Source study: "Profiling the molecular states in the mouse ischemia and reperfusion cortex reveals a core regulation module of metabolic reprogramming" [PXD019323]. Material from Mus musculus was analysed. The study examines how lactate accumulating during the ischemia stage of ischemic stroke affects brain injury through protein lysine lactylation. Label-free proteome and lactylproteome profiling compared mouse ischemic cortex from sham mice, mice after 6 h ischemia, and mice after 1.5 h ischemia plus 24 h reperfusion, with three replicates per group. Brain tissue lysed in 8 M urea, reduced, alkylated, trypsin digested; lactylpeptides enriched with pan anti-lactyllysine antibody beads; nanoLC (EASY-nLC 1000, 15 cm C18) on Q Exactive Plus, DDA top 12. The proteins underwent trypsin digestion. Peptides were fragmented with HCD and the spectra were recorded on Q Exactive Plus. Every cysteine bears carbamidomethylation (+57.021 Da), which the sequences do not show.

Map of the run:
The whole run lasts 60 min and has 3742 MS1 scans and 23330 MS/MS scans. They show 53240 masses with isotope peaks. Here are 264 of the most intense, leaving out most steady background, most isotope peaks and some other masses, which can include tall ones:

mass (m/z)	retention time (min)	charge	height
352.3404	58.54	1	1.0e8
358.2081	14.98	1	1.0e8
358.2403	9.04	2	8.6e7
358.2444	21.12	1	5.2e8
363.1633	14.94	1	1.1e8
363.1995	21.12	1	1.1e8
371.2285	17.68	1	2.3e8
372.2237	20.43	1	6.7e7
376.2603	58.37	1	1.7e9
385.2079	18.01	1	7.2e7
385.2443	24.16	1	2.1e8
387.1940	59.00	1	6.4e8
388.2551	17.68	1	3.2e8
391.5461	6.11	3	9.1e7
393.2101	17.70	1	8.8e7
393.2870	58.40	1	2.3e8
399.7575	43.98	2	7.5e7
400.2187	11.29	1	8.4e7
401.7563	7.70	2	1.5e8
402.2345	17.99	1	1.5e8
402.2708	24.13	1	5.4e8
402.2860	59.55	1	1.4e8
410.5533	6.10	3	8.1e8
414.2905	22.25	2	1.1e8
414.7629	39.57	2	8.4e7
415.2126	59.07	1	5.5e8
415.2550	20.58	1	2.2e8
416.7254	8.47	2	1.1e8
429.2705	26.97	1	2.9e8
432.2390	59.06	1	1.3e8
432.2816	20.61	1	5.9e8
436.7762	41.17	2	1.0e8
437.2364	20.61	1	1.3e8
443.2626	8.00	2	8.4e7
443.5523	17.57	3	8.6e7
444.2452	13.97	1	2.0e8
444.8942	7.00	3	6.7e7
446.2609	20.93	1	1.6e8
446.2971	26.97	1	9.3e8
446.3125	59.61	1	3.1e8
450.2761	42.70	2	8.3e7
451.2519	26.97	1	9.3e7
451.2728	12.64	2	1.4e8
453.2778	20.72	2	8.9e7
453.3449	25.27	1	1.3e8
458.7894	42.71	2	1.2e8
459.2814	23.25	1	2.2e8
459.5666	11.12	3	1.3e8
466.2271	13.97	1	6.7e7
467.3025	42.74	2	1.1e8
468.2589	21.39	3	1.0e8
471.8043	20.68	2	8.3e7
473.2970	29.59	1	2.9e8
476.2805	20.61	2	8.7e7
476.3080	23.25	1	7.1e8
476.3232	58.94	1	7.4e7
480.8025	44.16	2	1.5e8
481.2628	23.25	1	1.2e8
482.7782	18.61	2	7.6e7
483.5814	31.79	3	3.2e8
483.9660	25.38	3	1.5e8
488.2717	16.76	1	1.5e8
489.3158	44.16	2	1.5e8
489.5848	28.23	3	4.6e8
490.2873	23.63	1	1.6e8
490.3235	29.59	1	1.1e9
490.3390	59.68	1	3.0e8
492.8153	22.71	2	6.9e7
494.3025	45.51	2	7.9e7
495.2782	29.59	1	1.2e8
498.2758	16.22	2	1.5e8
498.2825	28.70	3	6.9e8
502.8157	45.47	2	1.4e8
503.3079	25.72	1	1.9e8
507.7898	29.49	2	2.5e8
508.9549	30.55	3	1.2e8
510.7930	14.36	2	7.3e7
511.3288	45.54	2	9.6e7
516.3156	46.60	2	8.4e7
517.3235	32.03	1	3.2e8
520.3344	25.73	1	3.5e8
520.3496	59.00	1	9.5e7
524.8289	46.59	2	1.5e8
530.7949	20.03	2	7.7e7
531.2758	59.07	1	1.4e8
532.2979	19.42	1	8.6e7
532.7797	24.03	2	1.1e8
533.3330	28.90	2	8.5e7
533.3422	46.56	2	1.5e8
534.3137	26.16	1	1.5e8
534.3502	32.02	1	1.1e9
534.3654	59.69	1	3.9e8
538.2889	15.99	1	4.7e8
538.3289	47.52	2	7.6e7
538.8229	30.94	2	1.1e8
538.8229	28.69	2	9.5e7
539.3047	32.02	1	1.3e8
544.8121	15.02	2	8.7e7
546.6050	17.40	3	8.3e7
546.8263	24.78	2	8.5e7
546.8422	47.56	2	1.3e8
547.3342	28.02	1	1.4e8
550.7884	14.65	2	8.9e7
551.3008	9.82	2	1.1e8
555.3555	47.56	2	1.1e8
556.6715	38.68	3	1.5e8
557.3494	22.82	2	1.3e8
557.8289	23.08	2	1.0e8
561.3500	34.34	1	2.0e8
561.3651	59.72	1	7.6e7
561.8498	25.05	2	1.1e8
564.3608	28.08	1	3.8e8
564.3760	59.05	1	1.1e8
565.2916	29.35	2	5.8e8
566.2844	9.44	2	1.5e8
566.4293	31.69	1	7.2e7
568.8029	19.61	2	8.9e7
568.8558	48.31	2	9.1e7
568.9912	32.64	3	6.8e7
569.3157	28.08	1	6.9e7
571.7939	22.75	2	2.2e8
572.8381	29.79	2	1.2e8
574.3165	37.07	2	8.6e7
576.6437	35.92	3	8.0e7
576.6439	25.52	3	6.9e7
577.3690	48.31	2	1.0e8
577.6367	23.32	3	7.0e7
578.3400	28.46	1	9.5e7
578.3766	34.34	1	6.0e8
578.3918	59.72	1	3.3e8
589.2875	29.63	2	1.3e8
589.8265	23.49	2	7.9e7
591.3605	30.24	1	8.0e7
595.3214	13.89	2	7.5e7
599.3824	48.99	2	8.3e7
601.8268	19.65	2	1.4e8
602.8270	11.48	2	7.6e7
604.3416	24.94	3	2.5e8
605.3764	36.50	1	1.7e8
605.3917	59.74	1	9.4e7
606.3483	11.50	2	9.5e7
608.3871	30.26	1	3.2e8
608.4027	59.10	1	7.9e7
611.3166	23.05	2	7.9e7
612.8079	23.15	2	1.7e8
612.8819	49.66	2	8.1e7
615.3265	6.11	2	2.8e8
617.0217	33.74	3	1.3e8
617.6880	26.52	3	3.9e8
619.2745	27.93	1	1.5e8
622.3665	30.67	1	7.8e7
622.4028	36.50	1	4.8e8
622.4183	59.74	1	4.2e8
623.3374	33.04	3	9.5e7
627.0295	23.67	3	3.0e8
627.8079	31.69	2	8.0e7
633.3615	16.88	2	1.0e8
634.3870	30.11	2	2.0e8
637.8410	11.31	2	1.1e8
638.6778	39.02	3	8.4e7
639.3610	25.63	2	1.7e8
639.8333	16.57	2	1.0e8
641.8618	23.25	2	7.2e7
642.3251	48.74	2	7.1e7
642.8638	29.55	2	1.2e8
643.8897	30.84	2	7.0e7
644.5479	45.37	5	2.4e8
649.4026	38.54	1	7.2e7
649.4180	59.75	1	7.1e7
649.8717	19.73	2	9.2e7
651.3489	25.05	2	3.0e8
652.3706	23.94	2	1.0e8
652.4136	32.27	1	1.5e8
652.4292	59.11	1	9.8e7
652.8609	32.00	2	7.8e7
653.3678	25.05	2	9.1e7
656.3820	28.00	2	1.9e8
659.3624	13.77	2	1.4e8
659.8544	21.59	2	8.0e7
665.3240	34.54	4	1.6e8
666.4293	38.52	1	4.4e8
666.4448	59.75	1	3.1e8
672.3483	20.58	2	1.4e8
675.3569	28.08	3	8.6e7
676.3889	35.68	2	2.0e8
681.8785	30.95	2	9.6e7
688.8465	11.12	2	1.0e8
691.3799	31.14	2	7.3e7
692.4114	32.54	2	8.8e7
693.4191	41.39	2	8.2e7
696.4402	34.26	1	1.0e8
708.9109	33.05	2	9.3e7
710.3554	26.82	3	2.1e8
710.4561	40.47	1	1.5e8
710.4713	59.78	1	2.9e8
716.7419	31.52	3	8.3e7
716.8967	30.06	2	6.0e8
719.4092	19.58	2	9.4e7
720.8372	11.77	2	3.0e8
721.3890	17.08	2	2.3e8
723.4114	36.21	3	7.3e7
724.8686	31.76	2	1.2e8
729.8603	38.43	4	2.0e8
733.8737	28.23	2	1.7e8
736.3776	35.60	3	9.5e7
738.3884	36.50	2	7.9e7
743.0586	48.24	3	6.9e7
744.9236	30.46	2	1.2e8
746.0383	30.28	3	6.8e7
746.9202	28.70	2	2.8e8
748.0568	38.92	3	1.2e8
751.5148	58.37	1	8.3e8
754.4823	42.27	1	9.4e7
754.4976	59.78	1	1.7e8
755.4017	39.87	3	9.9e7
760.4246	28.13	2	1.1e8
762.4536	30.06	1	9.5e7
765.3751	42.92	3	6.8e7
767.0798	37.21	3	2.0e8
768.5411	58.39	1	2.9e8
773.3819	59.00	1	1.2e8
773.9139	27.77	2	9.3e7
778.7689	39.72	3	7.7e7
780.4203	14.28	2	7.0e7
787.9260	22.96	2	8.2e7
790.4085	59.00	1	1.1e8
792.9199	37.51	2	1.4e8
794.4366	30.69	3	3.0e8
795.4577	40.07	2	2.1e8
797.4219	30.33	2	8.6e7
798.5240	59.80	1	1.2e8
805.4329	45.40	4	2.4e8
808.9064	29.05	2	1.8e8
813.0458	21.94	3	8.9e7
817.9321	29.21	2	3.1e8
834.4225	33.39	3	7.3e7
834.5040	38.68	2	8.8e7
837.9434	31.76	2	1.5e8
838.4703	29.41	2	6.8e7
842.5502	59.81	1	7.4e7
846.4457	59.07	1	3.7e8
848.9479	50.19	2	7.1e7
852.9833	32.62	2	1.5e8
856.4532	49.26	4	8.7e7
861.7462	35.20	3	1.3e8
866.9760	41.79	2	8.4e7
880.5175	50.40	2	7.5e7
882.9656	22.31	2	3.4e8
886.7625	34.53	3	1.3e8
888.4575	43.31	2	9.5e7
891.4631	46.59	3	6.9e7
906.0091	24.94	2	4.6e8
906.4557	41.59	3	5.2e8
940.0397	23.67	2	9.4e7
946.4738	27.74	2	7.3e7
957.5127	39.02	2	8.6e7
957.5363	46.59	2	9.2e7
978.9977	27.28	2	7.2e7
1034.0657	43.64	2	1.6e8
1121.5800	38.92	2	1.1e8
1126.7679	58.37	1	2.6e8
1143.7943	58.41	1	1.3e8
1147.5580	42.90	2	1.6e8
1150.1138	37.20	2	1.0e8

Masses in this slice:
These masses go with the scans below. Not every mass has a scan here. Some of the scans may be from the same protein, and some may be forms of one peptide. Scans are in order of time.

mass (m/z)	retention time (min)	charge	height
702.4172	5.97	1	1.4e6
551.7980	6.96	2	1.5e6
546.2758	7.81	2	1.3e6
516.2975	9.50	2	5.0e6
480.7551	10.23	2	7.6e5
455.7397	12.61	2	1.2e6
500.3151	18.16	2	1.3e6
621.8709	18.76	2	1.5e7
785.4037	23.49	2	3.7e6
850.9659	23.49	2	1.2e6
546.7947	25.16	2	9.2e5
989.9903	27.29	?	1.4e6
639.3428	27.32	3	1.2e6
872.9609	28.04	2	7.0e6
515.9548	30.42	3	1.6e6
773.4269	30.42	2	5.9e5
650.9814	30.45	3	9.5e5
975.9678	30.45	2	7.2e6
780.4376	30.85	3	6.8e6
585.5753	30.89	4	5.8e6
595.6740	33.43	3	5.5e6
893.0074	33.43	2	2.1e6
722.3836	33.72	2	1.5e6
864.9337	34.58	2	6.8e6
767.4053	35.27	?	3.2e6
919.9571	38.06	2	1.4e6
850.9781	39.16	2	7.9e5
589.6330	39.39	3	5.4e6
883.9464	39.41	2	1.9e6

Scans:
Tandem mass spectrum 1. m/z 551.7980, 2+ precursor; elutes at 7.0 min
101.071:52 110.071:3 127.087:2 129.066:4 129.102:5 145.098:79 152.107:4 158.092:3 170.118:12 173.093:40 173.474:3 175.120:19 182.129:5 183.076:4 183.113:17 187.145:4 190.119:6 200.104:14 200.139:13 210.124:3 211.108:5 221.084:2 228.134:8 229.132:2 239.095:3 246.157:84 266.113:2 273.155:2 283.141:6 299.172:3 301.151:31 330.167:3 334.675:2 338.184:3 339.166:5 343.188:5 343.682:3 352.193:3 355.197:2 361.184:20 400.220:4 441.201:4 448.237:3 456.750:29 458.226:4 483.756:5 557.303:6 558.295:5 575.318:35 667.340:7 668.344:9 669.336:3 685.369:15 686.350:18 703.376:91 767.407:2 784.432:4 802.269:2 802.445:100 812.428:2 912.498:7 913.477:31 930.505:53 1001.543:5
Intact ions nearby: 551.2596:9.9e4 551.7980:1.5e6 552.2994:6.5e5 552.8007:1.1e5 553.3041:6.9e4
Suggested sequence: TAQVQK[hydroxyisobutyryl]DAR (90%)
Protein: Flotillin-1 (Flot1, O08917)
Fragment assignments: [(175.120, "y1"), (246.157, "y2"), (361.184, "y3"), (575.318, "y4"), (703.376, "y5"), (352.193, "y5(2+)"), (802.445, "y6"), (930.505, "y7"), (1001.543, "y8"), (173.093, "b2"), (301.151, "b3"), (400.220, "b4"), (158.092, "y1-NH3"), (229.132, "y2-NH3"), (557.303, "y4-H2O"), (558.295, "y4-NH3"), (685.369, "y5-H2O"), (686.350, "y5-NH3"), (343.188, "y5-H2O(2+)"), (343.682, "y5-NH3(2+)"), (784.432, "y6-H2O"), (912.498, "y7-H2O"), (913.477, "y7-NH3"), (456.750, "y7-H2O(2+)"), (283.141, "b3-H2O"), (145.098, "a2"), (273.155, "a3"), (200.104, "int AQ"), (200.139, "int QV-CO"), (228.134, "int QV"), (299.172, "int AQV"), (330.167, "int K[hydroxyisobutyryl]D"), (458.226, "int QK[hydroxyisobutyryl]D"), (101.071, "immonium Q")]

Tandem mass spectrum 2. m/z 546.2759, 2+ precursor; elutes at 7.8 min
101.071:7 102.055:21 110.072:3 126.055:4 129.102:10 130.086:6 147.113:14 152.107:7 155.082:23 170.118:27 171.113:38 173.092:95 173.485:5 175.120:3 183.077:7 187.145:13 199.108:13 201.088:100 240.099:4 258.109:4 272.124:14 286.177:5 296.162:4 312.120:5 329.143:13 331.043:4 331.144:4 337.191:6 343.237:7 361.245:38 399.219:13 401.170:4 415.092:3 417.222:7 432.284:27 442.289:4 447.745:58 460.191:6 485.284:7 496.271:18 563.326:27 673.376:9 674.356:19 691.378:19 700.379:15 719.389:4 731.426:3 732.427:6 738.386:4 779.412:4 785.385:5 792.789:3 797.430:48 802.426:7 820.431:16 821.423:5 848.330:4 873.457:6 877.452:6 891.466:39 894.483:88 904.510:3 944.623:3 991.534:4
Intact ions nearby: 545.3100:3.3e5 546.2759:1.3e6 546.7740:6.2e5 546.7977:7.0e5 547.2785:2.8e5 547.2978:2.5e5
Suggested sequence: AEAEQMAK[hydroxyisobutyryl]K (90%)
Protein: Flotillin-1 (Flot1, O08917)
Fragment assignments: [(147.113, "y1"), (361.245, "y2"), (432.284, "y3"), (563.326, "y4"), (691.378, "y5"), (820.431, "y6"), (891.466, "y7"), (201.088, "b2"), (272.124, "b3"), (401.170, "b4"), (129.102, "y1-H2O"), (130.086, "y1-NH3"), (343.237, "y2-H2O"), (674.356, "y5-NH3"), (802.426, "y6-H2O"), (873.457, "y7-H2O"), (183.077, "b2-H2O"), (173.092, "a2"), (240.099, "int EQ-H2O"), (258.109, "int EQ"), (286.177, "int AK[hydroxyisobutyryl]"), (331.144, "int QMA"), (460.191, "int AEQM"), (101.071, "immonium Q"), (102.055, "immonium E")]

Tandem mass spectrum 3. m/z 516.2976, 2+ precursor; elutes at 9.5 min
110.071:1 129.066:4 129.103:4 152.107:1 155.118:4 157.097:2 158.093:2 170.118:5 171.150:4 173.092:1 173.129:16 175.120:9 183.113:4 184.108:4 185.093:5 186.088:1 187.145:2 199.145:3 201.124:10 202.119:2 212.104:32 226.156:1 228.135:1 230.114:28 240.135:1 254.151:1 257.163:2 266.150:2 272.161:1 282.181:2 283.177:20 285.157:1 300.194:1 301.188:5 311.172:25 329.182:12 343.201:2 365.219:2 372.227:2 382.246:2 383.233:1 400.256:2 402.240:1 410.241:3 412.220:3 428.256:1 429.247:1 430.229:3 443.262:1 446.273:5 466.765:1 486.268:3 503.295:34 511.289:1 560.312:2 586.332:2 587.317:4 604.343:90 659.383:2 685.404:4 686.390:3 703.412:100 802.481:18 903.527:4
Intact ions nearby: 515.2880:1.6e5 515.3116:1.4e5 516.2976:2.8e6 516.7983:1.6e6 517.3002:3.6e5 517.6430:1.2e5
Suggested sequence: GATVVTGGK[hydroxyisobutyryl]R (90%)
Protein: Succinate-semialdehyde dehydrogenase, mitochondrial (Aldh5a1, Q8BWF0)
Fragment assignments: [(175.120, "y1"), (446.273, "y3"), (503.295, "y4"), (604.343, "y5"), (703.412, "y6"), (802.481, "y7"), (903.527, "y8"), (129.066, "b2"), (230.114, "b3"), (329.182, "b4"), (428.256, "b5"), (158.093, "y1-NH3"), (372.227, "y2-NH3"), (486.268, "y4-NH3"), (586.332, "y5-H2O"), (587.317, "y5-NH3"), (685.404, "y6-H2O"), (686.390, "y6-NH3"), (343.201, "y6-H2O(2+)"), (443.262, "y8-H2O(2+)"), (212.104, "b3-H2O"), (311.172, "b4-H2O"), (410.241, "b5-H2O"), (511.289, "b6-H2O"), (202.119, "a3"), (301.188, "a4"), (400.256, "a5"), (171.150, "int VV-CO"), (173.092, "int AT"), (173.129, "int TV-CO"), (183.113, "int TV-H2O"), (199.145, "int VV"), (201.124, "int TV"), (272.161, "int GK[hydroxyisobutyryl]"), (282.181, "int TVV-H2O"), (300.194, "int TVV"), (430.229, "int TGGK[hydroxyisobutyryl]")]

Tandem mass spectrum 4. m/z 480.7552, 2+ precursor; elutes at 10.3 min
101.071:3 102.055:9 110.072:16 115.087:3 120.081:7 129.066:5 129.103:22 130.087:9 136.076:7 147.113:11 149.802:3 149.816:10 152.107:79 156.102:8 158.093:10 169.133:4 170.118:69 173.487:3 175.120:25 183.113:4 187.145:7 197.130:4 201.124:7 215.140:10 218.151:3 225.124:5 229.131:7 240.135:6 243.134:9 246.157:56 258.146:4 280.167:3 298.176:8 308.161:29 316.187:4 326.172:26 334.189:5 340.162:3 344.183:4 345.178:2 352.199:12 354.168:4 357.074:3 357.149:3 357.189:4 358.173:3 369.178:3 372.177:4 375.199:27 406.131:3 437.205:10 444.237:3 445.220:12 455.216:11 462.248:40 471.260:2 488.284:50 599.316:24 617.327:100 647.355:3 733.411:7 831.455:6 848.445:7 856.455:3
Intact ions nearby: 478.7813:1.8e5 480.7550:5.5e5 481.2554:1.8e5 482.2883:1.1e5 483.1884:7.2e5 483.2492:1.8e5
Suggested sequence: EK[hydroxyisobutyryl]ELEAR (90%)
Protein: Flotillin-1 (Flot1, O08917)
Fragment assignments: [(175.120, "y1"), (246.157, "y2"), (375.199, "y3"), (488.284, "y4"), (617.327, "y5"), (831.455, "y6"), (344.183, "b2"), (158.093, "y1-NH3"), (229.131, "y2-NH3"), (357.189, "y3-H2O"), (471.260, "y4-NH3"), (599.316, "y5-H2O"), (326.172, "b2-H2O"), (455.216, "b3-H2O"), (102.055, "a1"), (316.187, "a2"), (215.140, "int EL-CO"), (225.124, "int EL-H2O"), (243.134, "int EL"), (354.168, "int ELE-H2O"), (372.177, "int ELE")]

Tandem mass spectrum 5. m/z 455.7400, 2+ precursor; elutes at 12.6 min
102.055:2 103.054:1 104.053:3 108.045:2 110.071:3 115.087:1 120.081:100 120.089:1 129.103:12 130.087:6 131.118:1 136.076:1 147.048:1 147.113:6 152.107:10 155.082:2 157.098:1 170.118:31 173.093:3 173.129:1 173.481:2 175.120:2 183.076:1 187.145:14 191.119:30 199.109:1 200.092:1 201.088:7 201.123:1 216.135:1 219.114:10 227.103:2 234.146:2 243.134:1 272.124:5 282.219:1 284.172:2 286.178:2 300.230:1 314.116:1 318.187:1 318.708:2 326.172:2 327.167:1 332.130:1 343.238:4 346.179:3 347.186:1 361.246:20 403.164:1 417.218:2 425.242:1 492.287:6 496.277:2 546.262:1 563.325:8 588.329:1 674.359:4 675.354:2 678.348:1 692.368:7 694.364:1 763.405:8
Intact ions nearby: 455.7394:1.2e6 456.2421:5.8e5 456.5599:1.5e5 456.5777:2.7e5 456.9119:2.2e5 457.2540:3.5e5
Suggested sequence: FAEAMK[hydroxyisobutyryl]K (90%)
Protein: Succinate-semialdehyde dehydrogenase, mitochondrial (Aldh5a1, Q8BWF0)
Fragment assignments: [(147.113, "y1"), (361.246, "y2"), (492.287, "y3"), (563.325, "y4"), (692.368, "y5"), (763.405, "y6"), (219.114, "b2"), (129.103, "y1-H2O"), (130.087, "y1-NH3"), (343.238, "y2-H2O"), (674.359, "y5-H2O"), (191.119, "a2"), (173.093, "int AE-CO"), (183.076, "int AE-H2O"), (201.088, "int AE"), (272.124, "int AEA"), (314.116, "int EAM-H2O"), (318.187, "int MK[hydroxyisobutyryl]-CO"), (332.130, "int EAM"), (346.179, "int MK[hydroxyisobutyryl]"), (403.164, "int AEAM"), (417.218, "int AMK[hydroxyisobutyryl]"), (546.262, "int EAMK[hydroxyisobutyryl]"), (102.055, "immonium E"), (104.053, "immonium M"), (120.081, "immonium F")]

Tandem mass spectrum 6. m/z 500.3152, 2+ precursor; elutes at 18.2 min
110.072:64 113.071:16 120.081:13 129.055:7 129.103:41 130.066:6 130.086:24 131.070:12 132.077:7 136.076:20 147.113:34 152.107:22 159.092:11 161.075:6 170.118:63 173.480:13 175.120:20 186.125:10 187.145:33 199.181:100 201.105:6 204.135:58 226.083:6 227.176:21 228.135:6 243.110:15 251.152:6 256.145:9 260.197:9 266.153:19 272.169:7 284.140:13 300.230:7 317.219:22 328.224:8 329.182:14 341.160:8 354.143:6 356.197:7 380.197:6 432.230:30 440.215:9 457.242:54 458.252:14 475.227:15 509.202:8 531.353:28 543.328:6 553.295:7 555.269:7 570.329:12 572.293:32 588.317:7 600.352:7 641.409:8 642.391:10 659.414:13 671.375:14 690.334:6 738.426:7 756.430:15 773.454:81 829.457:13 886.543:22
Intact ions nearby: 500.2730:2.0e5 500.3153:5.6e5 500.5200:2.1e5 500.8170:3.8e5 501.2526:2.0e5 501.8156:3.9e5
Suggested sequence: LLNQK[hydroxyisobutyryl]LGK (90%)
Protein: U4/U6.U5 tri-snRNP-associated protein 1 (Sart1, Q9Z315)
Fragment assignments: [(147.113, "y1"), (204.135, "y2"), (317.219, "y3"), (531.353, "y4"), (659.414, "y5"), (773.454, "y6"), (886.543, "y7"), (227.176, "b2"), (129.103, "y1-H2O"), (130.086, "y1-NH3"), (186.125, "y2-H2O"), (642.391, "y5-NH3"), (756.430, "y6-NH3"), (199.181, "a2"), (356.197, "int LNQ"), (457.242, "int NQK[hydroxyisobutyryl]"), (570.329, "int LNQK[hydroxyisobutyryl]")]

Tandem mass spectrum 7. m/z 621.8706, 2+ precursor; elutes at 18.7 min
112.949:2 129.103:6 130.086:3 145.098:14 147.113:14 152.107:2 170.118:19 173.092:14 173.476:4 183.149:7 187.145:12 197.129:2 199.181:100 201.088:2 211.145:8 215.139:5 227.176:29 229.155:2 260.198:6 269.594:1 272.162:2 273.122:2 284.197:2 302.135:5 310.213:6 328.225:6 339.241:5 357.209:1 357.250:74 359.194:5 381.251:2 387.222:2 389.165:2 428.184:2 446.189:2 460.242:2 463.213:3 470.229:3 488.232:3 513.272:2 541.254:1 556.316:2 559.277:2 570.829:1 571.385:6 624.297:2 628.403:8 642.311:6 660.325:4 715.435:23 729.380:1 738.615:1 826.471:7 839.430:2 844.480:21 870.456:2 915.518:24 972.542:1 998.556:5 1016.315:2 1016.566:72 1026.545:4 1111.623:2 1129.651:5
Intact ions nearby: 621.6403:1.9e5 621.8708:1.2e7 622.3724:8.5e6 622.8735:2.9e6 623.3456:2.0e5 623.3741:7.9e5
Suggested sequence: IITAESGK[hydroxyisobutyryl]PLK (90%)
Protein: Succinate-semialdehyde dehydrogenase, mitochondrial (Aldh5a1, Q8BWF0)
Fragment assignments: [(147.113, "y1"), (260.198, "y2"), (357.250, "y3"), (571.385, "y4"), (628.403, "y5"), (715.435, "y6"), (844.480, "y7"), (915.518, "y8"), (1016.566, "y9"), (1129.651, "y10"), (227.176, "b2"), (328.225, "b3"), (129.103, "y1-H2O"), (130.086, "y1-NH3"), (339.241, "y3-H2O"), (826.471, "y7-H2O"), (998.556, "y9-H2O"), (310.213, "b3-H2O"), (381.251, "b4-H2O"), (199.181, "a2"), (145.098, "int TA-CO"), (173.092, "int TA"), (183.149, "int PL-CO"), (187.145, "int IT-CO"), (197.129, "int IT-H2O"), (201.088, "int AE"), (211.145, "int PL"), (215.139, "int IT"), (272.162, "int GK[hydroxyisobutyryl]"), (302.135, "int TAE"), (359.194, "int SGK[hydroxyisobutyryl]"), (389.165, "int TAES")]

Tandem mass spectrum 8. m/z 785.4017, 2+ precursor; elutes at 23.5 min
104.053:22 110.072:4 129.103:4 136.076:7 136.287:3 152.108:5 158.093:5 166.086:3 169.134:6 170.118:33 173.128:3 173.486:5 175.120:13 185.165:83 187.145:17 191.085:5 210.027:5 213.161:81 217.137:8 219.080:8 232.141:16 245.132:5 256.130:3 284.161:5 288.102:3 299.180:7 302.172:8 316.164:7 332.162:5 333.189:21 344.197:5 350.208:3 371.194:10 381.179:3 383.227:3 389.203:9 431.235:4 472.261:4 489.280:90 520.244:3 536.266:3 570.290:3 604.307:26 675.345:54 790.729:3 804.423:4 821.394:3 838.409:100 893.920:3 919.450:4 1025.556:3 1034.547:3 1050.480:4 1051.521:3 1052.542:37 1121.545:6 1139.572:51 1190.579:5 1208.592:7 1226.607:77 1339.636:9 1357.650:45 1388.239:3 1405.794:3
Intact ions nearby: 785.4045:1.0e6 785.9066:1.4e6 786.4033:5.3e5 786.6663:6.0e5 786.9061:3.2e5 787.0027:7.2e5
Suggested sequence: VLMSSK[hydroxyisobutyryl]YADGVTGR (90%)
Protein: Glutamate receptor ionotropic, NMDA 1 (Grin1, P35438)
Fragment assignments: [(175.120, "y1"), (232.141, "y2"), (333.189, "y3"), (489.280, "y5"), (604.307, "y6"), (675.345, "y7"), (838.409, "y8"), (1052.542, "y9"), (1139.572, "y10"), (570.290, "y10(2+)"), (1226.607, "y11"), (1357.650, "y12"), (213.161, "b2"), (431.235, "b4"), (158.093, "y1-NH3"), (316.164, "y3-NH3"), (1208.592, "y11-H2O"), (1339.636, "y12-H2O"), (185.165, "a2"), (191.085, "int MS-CO"), (217.137, "int LM-CO"), (219.080, "int MS"), (245.132, "int LM"), (284.161, "int SK[hydroxyisobutyryl]-H2O"), (302.172, "int SK[hydroxyisobutyryl]"), (371.194, "int SSK[hydroxyisobutyryl]-H2O"), (389.203, "int SSK[hydroxyisobutyryl]"), (520.244, "int MSSK[hydroxyisobutyryl]"), (104.053, "immonium M"), (136.076, "immonium Y")]

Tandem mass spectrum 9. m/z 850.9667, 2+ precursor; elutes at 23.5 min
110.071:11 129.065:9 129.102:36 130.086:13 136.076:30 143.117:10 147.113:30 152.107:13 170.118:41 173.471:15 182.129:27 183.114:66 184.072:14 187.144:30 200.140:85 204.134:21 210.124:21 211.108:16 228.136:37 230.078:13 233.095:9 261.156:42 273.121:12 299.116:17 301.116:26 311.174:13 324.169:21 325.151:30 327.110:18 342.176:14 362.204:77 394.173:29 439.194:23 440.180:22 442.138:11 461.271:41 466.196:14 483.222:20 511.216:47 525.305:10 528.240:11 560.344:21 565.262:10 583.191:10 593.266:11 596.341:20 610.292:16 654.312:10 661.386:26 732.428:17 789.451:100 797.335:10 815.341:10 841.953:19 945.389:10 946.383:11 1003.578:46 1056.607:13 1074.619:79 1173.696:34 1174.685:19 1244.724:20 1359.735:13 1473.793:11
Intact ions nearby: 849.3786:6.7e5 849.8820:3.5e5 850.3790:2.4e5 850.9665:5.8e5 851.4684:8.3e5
Suggested sequence: QVNDAVAK[hydroxyisobutyryl]GATVVTGGK (90%)
Protein: Succinate-semialdehyde dehydrogenase, mitochondrial (Aldh5a1, Q8BWF0)
Fragment assignments: [(147.113, "y1"), (204.134, "y2"), (261.156, "y3"), (362.204, "y4"), (461.271, "y5"), (560.344, "y6"), (661.386, "y7"), (732.428, "y8"), (789.451, "y9"), (1003.578, "y10"), (1074.619, "y11"), (1173.696, "y12"), (1244.724, "y13"), (1359.735, "y14"), (1473.793, "y15"), (228.136, "b2"), (342.176, "b3"), (528.240, "b5"), (129.102, "y1-H2O"), (130.086, "y1-NH3"), (1056.607, "y11-H2O"), (210.124, "b2-H2O"), (211.108, "b2-NH3"), (324.169, "b3-H2O"), (325.151, "b3-NH3"), (439.194, "b4-H2O"), (440.180, "b4-NH3"), (511.216, "b5-NH3"), (610.292, "b6-NH3"), (200.140, "a2"), (841.953, "prec-H2O(2+)"), (129.065, "int GA"), (230.078, "int ND"), (301.116, "int NDA")]

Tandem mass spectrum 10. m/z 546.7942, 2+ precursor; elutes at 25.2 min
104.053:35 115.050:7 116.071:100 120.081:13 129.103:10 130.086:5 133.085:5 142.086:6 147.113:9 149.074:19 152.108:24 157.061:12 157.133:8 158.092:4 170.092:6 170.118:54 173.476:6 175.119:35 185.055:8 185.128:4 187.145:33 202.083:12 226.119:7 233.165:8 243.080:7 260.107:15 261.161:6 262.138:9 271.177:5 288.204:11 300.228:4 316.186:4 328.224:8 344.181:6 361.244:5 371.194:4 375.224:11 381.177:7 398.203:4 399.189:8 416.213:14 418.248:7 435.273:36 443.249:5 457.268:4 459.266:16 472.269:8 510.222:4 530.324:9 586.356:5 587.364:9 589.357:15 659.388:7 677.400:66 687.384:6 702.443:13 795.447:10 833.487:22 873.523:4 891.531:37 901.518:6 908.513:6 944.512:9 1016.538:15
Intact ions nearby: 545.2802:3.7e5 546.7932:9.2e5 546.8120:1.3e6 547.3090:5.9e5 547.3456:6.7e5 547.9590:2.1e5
Suggested sequence: MQMLK[hydroxyisobutyryl]LDK (90%)
Protein: Tropomyosin alpha-3 chain (Tpm3, P21107) (or a close relative)
Fragment assignments: [(147.113, "y1"), (262.138, "y2"), (375.224, "y3"), (589.357, "y4"), (702.443, "y5"), (833.487, "y6"), (260.107, "b2"), (129.103, "y1-H2O"), (130.086, "y1-NH3"), (944.512, "y7-NH3"), (472.269, "y7-H2O(2+)"), (243.080, "b2-NH3"), (104.053, "immonium M")]

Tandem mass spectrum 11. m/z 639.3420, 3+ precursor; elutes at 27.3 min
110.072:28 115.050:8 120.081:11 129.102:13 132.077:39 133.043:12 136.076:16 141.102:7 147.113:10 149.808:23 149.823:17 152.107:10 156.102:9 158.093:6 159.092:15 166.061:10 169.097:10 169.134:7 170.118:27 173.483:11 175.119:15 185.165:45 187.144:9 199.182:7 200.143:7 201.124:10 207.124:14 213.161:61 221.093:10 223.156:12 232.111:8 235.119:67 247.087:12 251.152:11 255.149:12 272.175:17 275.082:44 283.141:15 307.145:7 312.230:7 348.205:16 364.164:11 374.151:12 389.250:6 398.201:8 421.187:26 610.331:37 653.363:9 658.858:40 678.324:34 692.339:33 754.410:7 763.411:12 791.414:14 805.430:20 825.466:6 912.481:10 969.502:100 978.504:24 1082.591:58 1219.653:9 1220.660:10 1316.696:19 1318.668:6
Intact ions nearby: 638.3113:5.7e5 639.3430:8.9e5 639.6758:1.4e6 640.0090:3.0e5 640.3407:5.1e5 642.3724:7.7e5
Suggested sequence: NCVILPHIGSATYK[hydroxyisobutyryl]TR (80%)
Protein: Glyoxylate reductase/hydroxypyruvate reductase (Grhpr, Q91Z53), if the peptide is right
Fragment assignments: [(175.119, "y1"), (653.363, "y4"), (754.410, "y5"), (912.481, "y7"), (969.502, "y8"), (1082.591, "y9"), (1219.653, "y10"), (610.331, "y10(2+)"), (1316.696, "y11"), (658.858, "y11(2+)"), (275.082, "b2"), (374.151, "b3"), (158.093, "y1-NH3"), (247.087, "a2"), (348.205, "int LPH"), (110.072, "immonium H"), (133.043, "immonium C(cam)"), (136.076, "immonium Y"), (1220.660, "y10 iso1")]

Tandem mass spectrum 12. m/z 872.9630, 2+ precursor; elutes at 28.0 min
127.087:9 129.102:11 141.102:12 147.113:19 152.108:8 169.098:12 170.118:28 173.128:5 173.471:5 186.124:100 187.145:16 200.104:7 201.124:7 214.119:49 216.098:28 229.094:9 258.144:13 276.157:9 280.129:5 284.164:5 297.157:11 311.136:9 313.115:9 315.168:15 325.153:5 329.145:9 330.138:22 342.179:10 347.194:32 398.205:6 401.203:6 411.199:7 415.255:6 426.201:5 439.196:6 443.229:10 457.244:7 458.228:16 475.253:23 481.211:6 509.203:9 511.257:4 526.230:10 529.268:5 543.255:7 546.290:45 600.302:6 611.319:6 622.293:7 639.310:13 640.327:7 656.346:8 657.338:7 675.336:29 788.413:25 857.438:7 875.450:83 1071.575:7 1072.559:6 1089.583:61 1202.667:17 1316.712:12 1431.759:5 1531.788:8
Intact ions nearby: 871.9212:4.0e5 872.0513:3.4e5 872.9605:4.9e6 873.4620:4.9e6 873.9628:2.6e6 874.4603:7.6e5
Suggested sequence: NVTNNLK[hydroxyisobutyryl]SLEAQAEK (90%)
Protein: Tropomyosin alpha-3 chain (Tpm3, P21107)
Fragment assignments: [(147.113, "y1"), (276.157, "y2"), (347.194, "y3"), (475.253, "y4"), (546.290, "y5"), (675.336, "y6"), (788.413, "y7"), (875.450, "y8"), (1089.583, "y9"), (1202.667, "y10"), (1316.712, "y11"), (214.119, "b2"), (315.168, "b3"), (543.255, "b5"), (129.102, "y1-H2O"), (258.144, "y2-H2O"), (457.244, "y4-H2O"), (458.228, "y4-NH3"), (529.268, "y5-NH3"), (857.438, "y8-H2O"), (1071.575, "y9-H2O"), (1072.559, "y9-NH3"), (297.157, "b3-H2O"), (411.199, "b4-H2O"), (526.230, "b5-NH3"), (639.310, "b6-NH3"), (186.124, "a2"), (173.128, "int VT-CO"), (200.104, "int AQ"), (201.124, "int VT"), (216.098, "int TN"), (229.094, "int NN"), (311.136, "int EAQ-H2O"), (329.145, "int EAQ"), (342.179, "int NNL"), (401.203, "int SLEA"), (415.255, "int LK[hydroxyisobutyryl]S"), (443.229, "int TNNL")]

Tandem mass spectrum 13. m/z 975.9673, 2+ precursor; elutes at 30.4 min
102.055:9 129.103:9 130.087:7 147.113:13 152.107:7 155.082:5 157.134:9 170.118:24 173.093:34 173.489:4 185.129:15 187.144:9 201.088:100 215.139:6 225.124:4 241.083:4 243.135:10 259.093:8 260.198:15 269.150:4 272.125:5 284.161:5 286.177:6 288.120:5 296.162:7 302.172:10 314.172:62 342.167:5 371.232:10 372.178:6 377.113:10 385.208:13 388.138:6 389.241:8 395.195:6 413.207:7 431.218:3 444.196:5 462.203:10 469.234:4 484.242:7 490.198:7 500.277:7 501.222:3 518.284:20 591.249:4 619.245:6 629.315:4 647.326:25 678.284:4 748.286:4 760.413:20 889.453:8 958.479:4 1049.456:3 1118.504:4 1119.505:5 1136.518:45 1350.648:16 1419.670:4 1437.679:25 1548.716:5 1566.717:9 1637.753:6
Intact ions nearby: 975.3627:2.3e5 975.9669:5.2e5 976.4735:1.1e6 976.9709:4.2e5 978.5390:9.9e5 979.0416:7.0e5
Suggested sequence: AELAESK[hydroxyisobutyryl]CSELEEELK (90%)
Protein: Tropomyosin alpha-3 chain (Tpm3, P21107)
Fragment assignments: [(147.113, "y1"), (260.198, "y2"), (389.241, "y3"), (518.284, "y4"), (647.326, "y5"), (760.413, "y6"), (889.453, "y7"), (1136.518, "y9"), (1350.648, "y10"), (1437.679, "y11"), (1566.717, "y12"), (1637.753, "y13"), (201.088, "b2"), (314.172, "b3"), (385.208, "b4"), (129.103, "y1-H2O"), (130.087, "y1-NH3"), (371.232, "y3-H2O"), (500.277, "y4-H2O"), (629.315, "y5-H2O"), (958.479, "y8-H2O"), (1118.504, "y9-H2O"), (1419.670, "y11-H2O"), (1548.716, "y12-H2O"), (296.162, "b3-H2O"), (173.093, "a2"), (286.177, "a3"), (157.134, "int LA-CO"), (185.129, "int LA"), (215.139, "int EL-CO"), (225.124, "int EL-H2O"), (241.083, "int EE-H2O"), (243.135, "int EL"), (259.093, "int EE"), (284.161, "int SK[hydroxyisobutyryl]-H2O"), (288.120, "int AES"), (302.172, "int SK[hydroxyisobutyryl]"), (372.178, "int ELE"), (377.113, "int CSE"), (388.138, "int EEE"), (462.203, "int SK[hydroxyisobutyryl]C"), (490.198, "int CSEL"), (501.222, "int ELEE"), (591.249, "int ESK[hydroxyisobutyryl]C"), (102.055, "immonium E")]

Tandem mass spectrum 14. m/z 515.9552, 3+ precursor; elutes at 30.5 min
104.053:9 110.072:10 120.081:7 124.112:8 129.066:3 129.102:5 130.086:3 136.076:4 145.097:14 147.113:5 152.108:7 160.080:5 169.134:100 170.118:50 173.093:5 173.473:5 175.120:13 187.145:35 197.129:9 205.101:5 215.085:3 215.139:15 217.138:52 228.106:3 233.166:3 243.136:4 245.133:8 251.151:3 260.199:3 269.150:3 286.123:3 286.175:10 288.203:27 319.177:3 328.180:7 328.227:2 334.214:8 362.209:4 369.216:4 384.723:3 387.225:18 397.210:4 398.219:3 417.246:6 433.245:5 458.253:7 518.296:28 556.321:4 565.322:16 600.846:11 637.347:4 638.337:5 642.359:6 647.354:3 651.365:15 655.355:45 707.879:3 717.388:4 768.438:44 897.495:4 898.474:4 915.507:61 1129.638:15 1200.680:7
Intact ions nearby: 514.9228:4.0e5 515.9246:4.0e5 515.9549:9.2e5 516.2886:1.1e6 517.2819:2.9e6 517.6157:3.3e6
Suggested sequence: LMTAK[hydroxyisobutyryl]FLHTEIR (90%)
Protein: Presequence protease, mitochondrial (Pitrm1, Q8K411)
Fragment assignments: [(175.120, "y1"), (288.203, "y2"), (417.246, "y3"), (518.296, "y4"), (655.355, "y5"), (328.180, "y5(2+)"), (768.438, "y6"), (384.723, "y6(2+)"), (915.507, "y7"), (458.253, "y7(2+)"), (1129.638, "y8"), (565.322, "y8(2+)"), (1200.680, "y9"), (600.846, "y9(2+)"), (651.365, "y10(2+)"), (245.133, "b2"), (637.347, "y5-H2O"), (638.337, "y5-NH3"), (319.177, "y5-H2O(2+)"), (897.495, "y7-H2O"), (898.474, "y7-NH3"), (556.321, "y8-H2O(2+)"), (642.359, "y10-H2O(2+)"), (707.879, "y11-H2O(2+)"), (217.138, "a2"), (145.097, "int TA-CO"), (173.093, "int TA"), (215.139, "int EI-CO"), (243.136, "int EI"), (251.151, "int LH"), (286.175, "int AK[hydroxyisobutyryl]"), (334.214, "int K[hydroxyisobutyryl]F-CO"), (362.209, "int K[hydroxyisobutyryl]F"), (369.216, "int TAK[hydroxyisobutyryl]-H2O"), (387.225, "int TAK[hydroxyisobutyryl]"), (398.219, "int FLH"), (433.245, "int AK[hydroxyisobutyryl]F"), (104.053, "immonium M"), (110.072, "immonium H"), (120.081, "immonium F")]

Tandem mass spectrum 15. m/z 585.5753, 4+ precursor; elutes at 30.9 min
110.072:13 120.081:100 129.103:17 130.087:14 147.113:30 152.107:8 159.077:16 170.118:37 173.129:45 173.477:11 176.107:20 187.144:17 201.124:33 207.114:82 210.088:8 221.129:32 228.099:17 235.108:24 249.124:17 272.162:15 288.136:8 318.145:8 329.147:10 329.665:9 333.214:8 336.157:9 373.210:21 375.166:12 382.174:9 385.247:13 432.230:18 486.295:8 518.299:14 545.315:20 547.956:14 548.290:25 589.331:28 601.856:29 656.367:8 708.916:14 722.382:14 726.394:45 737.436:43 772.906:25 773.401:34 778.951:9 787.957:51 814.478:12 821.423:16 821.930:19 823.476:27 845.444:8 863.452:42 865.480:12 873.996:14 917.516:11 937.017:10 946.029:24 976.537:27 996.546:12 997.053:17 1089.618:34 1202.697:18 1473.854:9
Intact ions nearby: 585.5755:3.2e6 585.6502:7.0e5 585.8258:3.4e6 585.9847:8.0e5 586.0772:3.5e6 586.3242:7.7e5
Suggested sequence: ISFTGSTATGK[hydroxyisobutyryl]ILLHHAANSVK (90%)
Protein: Succinate-semialdehyde dehydrogenase, mitochondrial (Aldh5a1, Q8BWF0)
Fragment assignments: [(147.113, "y1"), (333.214, "y3"), (518.299, "y5"), (589.331, "y6"), (726.394, "y7"), (863.452, "y8"), (432.230, "y8(2+)"), (976.537, "y9"), (1089.618, "y10"), (545.315, "y10(2+)"), (1202.697, "y11"), (601.856, "y11(2+)"), (708.916, "y12(2+)"), (1473.854, "y13"), (737.436, "y13(2+)"), (787.957, "y14(2+)"), (823.476, "y15(2+)"), (873.996, "y16(2+)"), (917.516, "y17(2+)"), (946.029, "y18(2+)"), (996.546, "y19(2+)"), (201.124, "b2"), (129.103, "y1-H2O"), (130.087, "y1-NH3"), (845.444, "y8-H2O"), (778.951, "y14-H2O(2+)"), (814.478, "y15-H2O(2+)"), (865.480, "y16-NH3(2+)"), (937.017, "y18-H2O(2+)"), (173.129, "a2"), (159.077, "int TG"), (207.114, "int SF-CO"), (221.129, "int FT-CO"), (235.108, "int SF"), (249.124, "int FT"), (272.162, "int GK[hydroxyisobutyryl]"), (318.145, "int SFT-H2O"), (336.157, "int SFT"), (373.210, "int TGK[hydroxyisobutyryl]"), (385.247, "int GK[hydroxyisobutyryl]I"), (486.295, "int TGK[hydroxyisobutyryl]I"), (110.072, "immonium H"), (120.081, "immonium F"), (997.053, "y19(2+) iso1")]

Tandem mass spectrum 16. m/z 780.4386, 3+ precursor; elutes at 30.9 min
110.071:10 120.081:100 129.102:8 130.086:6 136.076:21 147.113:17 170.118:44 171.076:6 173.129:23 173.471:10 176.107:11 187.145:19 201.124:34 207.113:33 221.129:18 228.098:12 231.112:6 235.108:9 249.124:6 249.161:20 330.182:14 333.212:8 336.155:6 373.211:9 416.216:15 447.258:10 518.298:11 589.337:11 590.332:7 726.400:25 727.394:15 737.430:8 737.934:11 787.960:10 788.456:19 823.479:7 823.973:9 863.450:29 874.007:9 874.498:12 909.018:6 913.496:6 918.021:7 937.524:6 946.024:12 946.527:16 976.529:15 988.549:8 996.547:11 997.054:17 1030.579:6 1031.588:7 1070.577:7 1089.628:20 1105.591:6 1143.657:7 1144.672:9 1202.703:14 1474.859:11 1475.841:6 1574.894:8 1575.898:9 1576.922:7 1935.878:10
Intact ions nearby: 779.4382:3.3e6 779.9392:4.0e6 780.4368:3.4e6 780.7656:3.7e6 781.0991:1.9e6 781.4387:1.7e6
The same neutral mass as scan 15, at another charge and at about the same time. Shared peaks include that scan's y10, y11, y13(2+), y14(2+), y15(2+), y16(2+), y18(2+) and y19(2+).
Suggested sequence: ISFTGSTATGK[hydroxyisobutyryl]ILLHHAANSVK (90%)
Protein: Succinate-semialdehyde dehydrogenase, mitochondrial (Aldh5a1, Q8BWF0)
Fragment assignments: [(147.113, "y1"), (333.212, "y3"), (447.258, "y4"), (518.298, "y5"), (589.337, "y6"), (726.400, "y7"), (863.450, "y8"), (976.529, "y9"), (1089.628, "y10"), (1202.703, "y11"), (737.430, "y13(2+)"), (1574.894, "y14"), (787.960, "y14(2+)"), (823.479, "y15(2+)"), (874.007, "y16(2+)"), (946.024, "y18(2+)"), (996.547, "y19(2+)"), (201.124, "b2"), (129.102, "y1-H2O"), (130.086, "y1-NH3"), (937.524, "y18-NH3(2+)"), (330.182, "b3-H2O"), (173.129, "a2"), (207.113, "int SF-CO"), (221.129, "int FT-CO"), (231.112, "int FT-H2O"), (235.108, "int SF"), (249.124, "int FT"), (336.155, "int SFT"), (373.211, "int TGK[hydroxyisobutyryl]"), (110.071, "immonium H"), (120.081, "immonium F"), (737.934, "y13(2+) iso1"), (946.527, "y18(2+) iso1"), (997.054, "y19(2+) iso1"), (1575.898, "y14 iso1")]

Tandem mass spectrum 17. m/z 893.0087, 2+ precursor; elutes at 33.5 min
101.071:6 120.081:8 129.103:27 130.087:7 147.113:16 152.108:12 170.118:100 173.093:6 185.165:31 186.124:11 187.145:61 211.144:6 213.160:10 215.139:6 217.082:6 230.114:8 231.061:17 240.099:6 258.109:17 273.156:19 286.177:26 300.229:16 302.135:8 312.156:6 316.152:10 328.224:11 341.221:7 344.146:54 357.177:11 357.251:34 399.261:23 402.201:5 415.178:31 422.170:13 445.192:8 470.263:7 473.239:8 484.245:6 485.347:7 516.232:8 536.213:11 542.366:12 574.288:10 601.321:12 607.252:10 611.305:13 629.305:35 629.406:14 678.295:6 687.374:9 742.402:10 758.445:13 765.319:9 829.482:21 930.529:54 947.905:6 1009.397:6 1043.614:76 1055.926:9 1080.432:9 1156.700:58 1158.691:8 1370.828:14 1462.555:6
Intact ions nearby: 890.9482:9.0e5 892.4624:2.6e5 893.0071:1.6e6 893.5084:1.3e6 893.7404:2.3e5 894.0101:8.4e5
Suggested sequence: DDLAK[hydroxyisobutyryl]IITAESGKPLK (90%)
Protein: Succinate-semialdehyde dehydrogenase, mitochondrial (Aldh5a1, Q8BWF0)
Fragment assignments: [(147.113, "y1"), (357.251, "y3"), (485.347, "y4"), (542.366, "y5"), (629.406, "y6"), (758.445, "y7"), (829.482, "y8"), (930.529, "y9"), (1043.614, "y10"), (1156.700, "y11"), (1370.828, "y12"), (231.061, "b2"), (344.146, "b3"), (415.178, "b4"), (742.402, "b6"), (129.103, "y1-H2O"), (130.087, "y1-NH3"), (611.305, "b5-H2O"), (470.263, "b8-NH3(2+)"), (316.152, "a3"), (173.093, "int TA"), (186.124, "int GK"), (187.145, "int IT-CO"), (211.144, "int PL"), (215.139, "int IT"), (217.082, "int ES"), (273.156, "int SGK"), (286.177, "int AK[hydroxyisobutyryl]"), (300.229, "int K[hydroxyisobutyryl]I-CO"), (302.135, "int TAE"), (328.224, "int K[hydroxyisobutyryl]I"), (399.261, "int LAK[hydroxyisobutyryl]"), (402.201, "int ESGK")]

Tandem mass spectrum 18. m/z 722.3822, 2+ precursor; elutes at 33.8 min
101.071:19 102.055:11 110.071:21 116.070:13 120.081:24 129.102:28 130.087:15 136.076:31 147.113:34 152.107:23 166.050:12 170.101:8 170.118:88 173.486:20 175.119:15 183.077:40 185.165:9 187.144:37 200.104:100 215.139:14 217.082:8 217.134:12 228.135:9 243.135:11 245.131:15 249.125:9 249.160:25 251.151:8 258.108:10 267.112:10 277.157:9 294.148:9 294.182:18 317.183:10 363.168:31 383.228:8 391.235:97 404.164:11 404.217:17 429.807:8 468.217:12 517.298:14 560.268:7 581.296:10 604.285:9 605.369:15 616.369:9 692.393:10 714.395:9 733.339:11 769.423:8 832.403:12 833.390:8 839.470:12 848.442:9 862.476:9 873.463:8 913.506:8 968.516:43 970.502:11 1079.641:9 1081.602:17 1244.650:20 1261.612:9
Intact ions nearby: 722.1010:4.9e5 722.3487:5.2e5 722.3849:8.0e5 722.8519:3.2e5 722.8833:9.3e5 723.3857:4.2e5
Suggested sequence: AQYIEFSK[hydroxyisobutyryl]PFK (90%)
Protein: Glutamate receptor ionotropic, NMDA 1 (Grin1, P35438)
Fragment assignments: [(147.113, "y1"), (294.182, "y2"), (391.235, "y3"), (605.369, "y4"), (692.393, "y5"), (839.470, "y6"), (968.516, "y7"), (1081.602, "y8"), (1244.650, "y9"), (200.104, "b2"), (363.168, "b3"), (129.102, "y1-H2O"), (130.087, "y1-NH3"), (277.157, "y2-NH3"), (183.077, "b2-NH3"), (215.139, "int IE-CO"), (217.134, "int PF-CO"), (243.135, "int IE"), (245.131, "int PF"), (101.071, "immonium Q"), (102.055, "immonium E"), (120.081, "immonium F"), (136.076, "immonium Y")]

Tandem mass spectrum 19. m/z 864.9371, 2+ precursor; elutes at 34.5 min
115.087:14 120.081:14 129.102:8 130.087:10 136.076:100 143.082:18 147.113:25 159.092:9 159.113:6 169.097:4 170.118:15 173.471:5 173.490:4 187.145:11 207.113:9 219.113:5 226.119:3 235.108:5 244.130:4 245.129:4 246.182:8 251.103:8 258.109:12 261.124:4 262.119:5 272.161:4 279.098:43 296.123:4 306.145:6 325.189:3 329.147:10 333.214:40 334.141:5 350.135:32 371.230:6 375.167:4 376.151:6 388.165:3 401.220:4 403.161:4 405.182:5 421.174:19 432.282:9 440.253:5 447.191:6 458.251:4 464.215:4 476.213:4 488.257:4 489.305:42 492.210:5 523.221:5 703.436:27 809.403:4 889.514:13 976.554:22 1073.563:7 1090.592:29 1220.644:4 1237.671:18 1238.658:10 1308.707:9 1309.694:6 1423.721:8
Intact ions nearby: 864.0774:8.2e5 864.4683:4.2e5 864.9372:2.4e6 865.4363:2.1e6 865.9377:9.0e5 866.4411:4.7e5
Suggested sequence: AAYDAFNSWK[hydroxyisobutyryl]GVSVK (90%)
Protein: Succinate-semialdehyde dehydrogenase, mitochondrial (Aldh5a1, Q8BWF0)
Fragment assignments: [(147.113, "y1"), (246.182, "y2"), (333.214, "y3"), (432.282, "y4"), (489.305, "y5"), (703.436, "y6"), (889.514, "y7"), (976.554, "y8"), (1090.592, "y9"), (1237.671, "y10"), (1308.707, "y11"), (1423.721, "y12"), (143.082, "b2"), (306.145, "b3"), (421.174, "b4"), (492.210, "b5"), (129.102, "y1-H2O"), (130.087, "y1-NH3"), (1073.563, "y9-NH3"), (1220.644, "y10-NH3"), (403.161, "b4-H2O"), (115.087, "a2"), (464.215, "a5"), (207.113, "int AY-CO"), (219.113, "int AF"), (226.119, "int GVS-H2O"), (235.108, "int AY"), (244.130, "int GVS"), (251.103, "int YD-CO"), (262.119, "int FN"), (272.161, "int K[hydroxyisobutyryl]G"), (279.098, "int YD"), (334.141, "int DAF"), (350.135, "int AYD"), (371.230, "int K[hydroxyisobutyryl]GV"), (388.165, "int NSW"), (401.220, "int WK[hydroxyisobutyryl]"), (120.081, "immonium F"), (136.076, "immonium Y"), (159.092, "immonium W")]

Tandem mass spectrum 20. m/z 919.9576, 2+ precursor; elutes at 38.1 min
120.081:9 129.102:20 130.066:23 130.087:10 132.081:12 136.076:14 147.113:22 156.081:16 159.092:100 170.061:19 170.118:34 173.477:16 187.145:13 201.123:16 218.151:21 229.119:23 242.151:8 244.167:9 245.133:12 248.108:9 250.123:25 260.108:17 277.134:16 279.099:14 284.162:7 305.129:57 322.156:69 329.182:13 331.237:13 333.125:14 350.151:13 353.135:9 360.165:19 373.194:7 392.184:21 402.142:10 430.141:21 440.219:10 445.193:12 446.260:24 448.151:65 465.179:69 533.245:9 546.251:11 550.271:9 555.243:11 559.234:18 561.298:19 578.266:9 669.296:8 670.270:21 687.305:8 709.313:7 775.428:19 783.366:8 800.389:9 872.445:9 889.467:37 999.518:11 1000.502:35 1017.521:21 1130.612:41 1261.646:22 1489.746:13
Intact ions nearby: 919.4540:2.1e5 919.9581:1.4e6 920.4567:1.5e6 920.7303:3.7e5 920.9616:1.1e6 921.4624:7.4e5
Suggested sequence: WYDLMIQNK[hydroxyisobutyryl]DDLAK (90%)
Protein: Succinate-semialdehyde dehydrogenase, mitochondrial (Aldh5a1, Q8BWF0)
Fragment assignments: [(147.113, "y1"), (218.151, "y2"), (331.237, "y3"), (446.260, "y4"), (561.298, "y5"), (775.428, "y6"), (889.467, "y7"), (1017.521, "y8"), (1130.612, "y9"), (1261.646, "y10"), (1489.746, "y12"), (350.151, "b2"), (465.179, "b3"), (578.266, "b4"), (709.313, "b5"), (129.102, "y1-H2O"), (130.087, "y1-NH3"), (201.123, "y2-NH3"), (872.445, "y7-NH3"), (999.518, "y8-H2O"), (1000.502, "y8-NH3"), (322.156, "a2"), (550.271, "a4"), (229.119, "int DL"), (242.151, "int IQ"), (245.133, "int LM"), (279.099, "int YD"), (329.182, "int NK[hydroxyisobutyryl]"), (373.194, "int MIQ"), (392.184, "int YDL"), (445.193, "int K[hydroxyisobutyryl]DD"), (559.234, "int NK[hydroxyisobutyryl]DD"), (136.076, "immonium Y"), (159.092, "immonium W")]

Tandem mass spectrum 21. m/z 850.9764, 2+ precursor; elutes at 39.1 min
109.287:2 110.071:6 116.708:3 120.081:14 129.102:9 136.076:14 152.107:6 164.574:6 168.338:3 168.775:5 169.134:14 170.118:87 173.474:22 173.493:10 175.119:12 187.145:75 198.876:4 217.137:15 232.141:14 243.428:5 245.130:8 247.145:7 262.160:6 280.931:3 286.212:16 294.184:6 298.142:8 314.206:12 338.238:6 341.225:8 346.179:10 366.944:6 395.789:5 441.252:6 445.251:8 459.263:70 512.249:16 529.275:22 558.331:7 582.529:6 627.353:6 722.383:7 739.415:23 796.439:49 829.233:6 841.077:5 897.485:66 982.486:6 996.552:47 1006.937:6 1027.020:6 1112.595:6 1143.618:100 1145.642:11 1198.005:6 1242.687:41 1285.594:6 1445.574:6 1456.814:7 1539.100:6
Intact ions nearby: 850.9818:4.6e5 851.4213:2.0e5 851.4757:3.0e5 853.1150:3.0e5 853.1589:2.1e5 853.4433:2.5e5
Suggested sequence: LMK[hydroxyisobutyryl]VFVTGPLPAEGR (90%)
Protein: Glyoxylate reductase/hydroxypyruvate reductase (Grhpr, Q91Z53)
Fragment assignments: [(175.119, "y1"), (232.141, "y2"), (529.275, "y5"), (739.415, "y7"), (796.439, "y8"), (897.485, "y9"), (996.552, "y10"), (1143.618, "y11"), (1242.687, "y12"), (1456.814, "y13"), (245.130, "b2"), (459.263, "b3"), (558.331, "b4"), (512.249, "y5-NH3"), (722.383, "y7-NH3"), (441.252, "b3-H2O"), (217.137, "a2"), (247.145, "int VF"), (286.212, "int K[hydroxyisobutyryl]V-CO"), (298.142, "int PAE"), (314.206, "int K[hydroxyisobutyryl]V"), (346.179, "int MK[hydroxyisobutyryl]"), (445.251, "int MK[hydroxyisobutyryl]V"), (120.081, "immonium F")]

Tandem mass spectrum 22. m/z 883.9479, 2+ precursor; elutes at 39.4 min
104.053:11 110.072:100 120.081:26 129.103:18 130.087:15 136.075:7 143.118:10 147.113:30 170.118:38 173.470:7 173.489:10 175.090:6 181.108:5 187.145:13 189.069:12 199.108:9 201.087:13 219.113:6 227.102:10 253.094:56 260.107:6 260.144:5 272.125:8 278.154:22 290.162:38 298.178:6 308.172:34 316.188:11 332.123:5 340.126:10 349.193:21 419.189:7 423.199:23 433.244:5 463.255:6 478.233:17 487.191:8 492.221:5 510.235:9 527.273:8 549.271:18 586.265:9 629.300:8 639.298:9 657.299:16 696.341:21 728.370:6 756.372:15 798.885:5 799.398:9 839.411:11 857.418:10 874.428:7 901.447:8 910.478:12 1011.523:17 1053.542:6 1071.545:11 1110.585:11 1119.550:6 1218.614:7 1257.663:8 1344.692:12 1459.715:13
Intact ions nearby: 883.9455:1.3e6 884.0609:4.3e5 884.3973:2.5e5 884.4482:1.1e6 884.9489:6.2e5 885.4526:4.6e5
Suggested sequence: GIHDSFVTK[hydroxyisobutyryl]FAEAMK (90%)
Protein: Succinate-semialdehyde dehydrogenase, mitochondrial (Aldh5a1, Q8BWF0)
Fragment assignments: [(147.113, "y1"), (278.154, "y2"), (349.193, "y3"), (478.233, "y4"), (549.271, "y5"), (696.341, "y6"), (910.478, "y7"), (1011.523, "y8"), (1110.585, "y9"), (1257.663, "y10"), (1344.692, "y11"), (1459.715, "y12"), (798.885, "y13(2+)"), (308.172, "b3"), (423.199, "b4"), (510.235, "b5"), (657.299, "b6"), (756.372, "b7"), (857.418, "b8"), (1071.545, "b9"), (1218.614, "b10"), (129.103, "y1-H2O"), (130.087, "y1-NH3"), (260.144, "y2-H2O"), (290.162, "b3-H2O"), (492.221, "b5-H2O"), (639.298, "b6-H2O"), (839.411, "b8-H2O"), (1053.542, "b9-H2O"), (527.273, "b9-H2O(2+)"), (143.118, "a2"), (728.370, "a7"), (201.087, "int AE"), (219.113, "int FA"), (253.094, "int HD"), (272.125, "int AEA"), (298.178, "int TK[hydroxyisobutyryl]-H2O"), (316.188, "int TK[hydroxyisobutyryl]"), (340.126, "int HDS"), (433.244, "int K[hydroxyisobutyryl]FA"), (463.255, "int TK[hydroxyisobutyryl]F"), (104.053, "immonium M"), (110.072, "immonium H"), (120.081, "immonium F")]

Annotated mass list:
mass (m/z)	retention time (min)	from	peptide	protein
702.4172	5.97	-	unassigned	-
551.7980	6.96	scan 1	TAQVQK[hydroxyisobutyryl]DAR	Flot1
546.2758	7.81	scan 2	AEAEQMAK[hydroxyisobutyryl]K	Flot1
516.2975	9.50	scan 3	GATVVTGGK[hydroxyisobutyryl]R	Aldh5a1
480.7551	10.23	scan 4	EK[hydroxyisobutyryl]ELEAR	Flot1
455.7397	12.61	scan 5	FAEAMK[hydroxyisobutyryl]K	Aldh5a1
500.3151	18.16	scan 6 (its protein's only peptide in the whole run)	LLNQK[hydroxyisobutyryl]LGK	Sart1 (rests on one peptide)
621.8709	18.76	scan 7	IITAESGK[hydroxyisobutyryl]PLK	Aldh5a1
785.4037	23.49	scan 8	VLMSSK[hydroxyisobutyryl]YADGVTGR	Grin1
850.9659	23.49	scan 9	QVNDAVAK[hydroxyisobutyryl]GATVVTGGK	Aldh5a1
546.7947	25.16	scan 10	MQMLK[hydroxyisobutyryl]LDK	Tpm3 (or a close relative)
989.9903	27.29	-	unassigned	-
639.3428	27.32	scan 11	NCVILPHIGSATYK[hydroxyisobutyryl]TR (uncertain)	Grhpr, if the peptide is right
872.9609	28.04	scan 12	NVTNNLK[hydroxyisobutyryl]SLEAQAEK	Tpm3
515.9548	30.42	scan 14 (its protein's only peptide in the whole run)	LMTAK[hydroxyisobutyryl]FLHTEIR	Pitrm1 (rests on one peptide)
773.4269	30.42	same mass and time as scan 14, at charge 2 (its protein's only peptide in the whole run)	LMTAK[hydroxyisobutyryl]FLHTEIR	Pitrm1 (rests on one peptide)
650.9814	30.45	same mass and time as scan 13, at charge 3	AELAESK[hydroxyisobutyryl]CSELEEELK	Tpm3
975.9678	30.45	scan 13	AELAESK[hydroxyisobutyryl]CSELEEELK	Tpm3
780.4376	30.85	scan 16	ISFTGSTATGK[hydroxyisobutyryl]ILLHHAANSVK	Aldh5a1
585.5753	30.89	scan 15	ISFTGSTATGK[hydroxyisobutyryl]ILLHHAANSVK	Aldh5a1
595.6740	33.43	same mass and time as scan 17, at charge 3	DDLAK[hydroxyisobutyryl]IITAESGKPLK	Aldh5a1
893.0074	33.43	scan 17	DDLAK[hydroxyisobutyryl]IITAESGKPLK	Aldh5a1
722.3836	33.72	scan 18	AQYIEFSK[hydroxyisobutyryl]PFK	Grin1
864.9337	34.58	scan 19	AAYDAFNSWK[hydroxyisobutyryl]GVSVK	Aldh5a1
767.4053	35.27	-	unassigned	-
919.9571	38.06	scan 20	WYDLMIQNK[hydroxyisobutyryl]DDLAK	Aldh5a1
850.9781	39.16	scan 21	LMK[hydroxyisobutyryl]VFVTGPLPAEGR	Grhpr
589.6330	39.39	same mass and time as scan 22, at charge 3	GIHDSFVTK[hydroxyisobutyryl]FAEAMK	Aldh5a1
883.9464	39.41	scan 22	GIHDSFVTK[hydroxyisobutyryl]FAEAMK	Aldh5a1

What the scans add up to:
- Scans 1, 2 and 4: 3 peptides of Flotillin-1 (Flot1, O08917). These scans cover residues 169-177, 276-282 and 333-341 of its 428 residues.
- Scans 3, 5, 7, 9, 15, 16, 17, 19, 20 and 22: 9 peptides of Succinate-semialdehyde dehydrogenase, mitochondrial (Aldh5a1, Q8BWF0). These scans cover residues 92-106, 115-139, 268-289, 339-354 and 383-400 of its 523 residues.
- Scans 8 and 18: 2 peptides of Glutamate receptor ionotropic, NMDA 1 (Grin1, P35438). These scans cover residues 324-337 and 524-534 of its 938 residues.
- Scans 10, 12 and 13: 3 peptides of Tropomyosin alpha-3 chain (Tpm3, P21107). These scans cover residues 9-16 and 184-214 of its 285 residues. 1 of the peptides could also come from a close relative.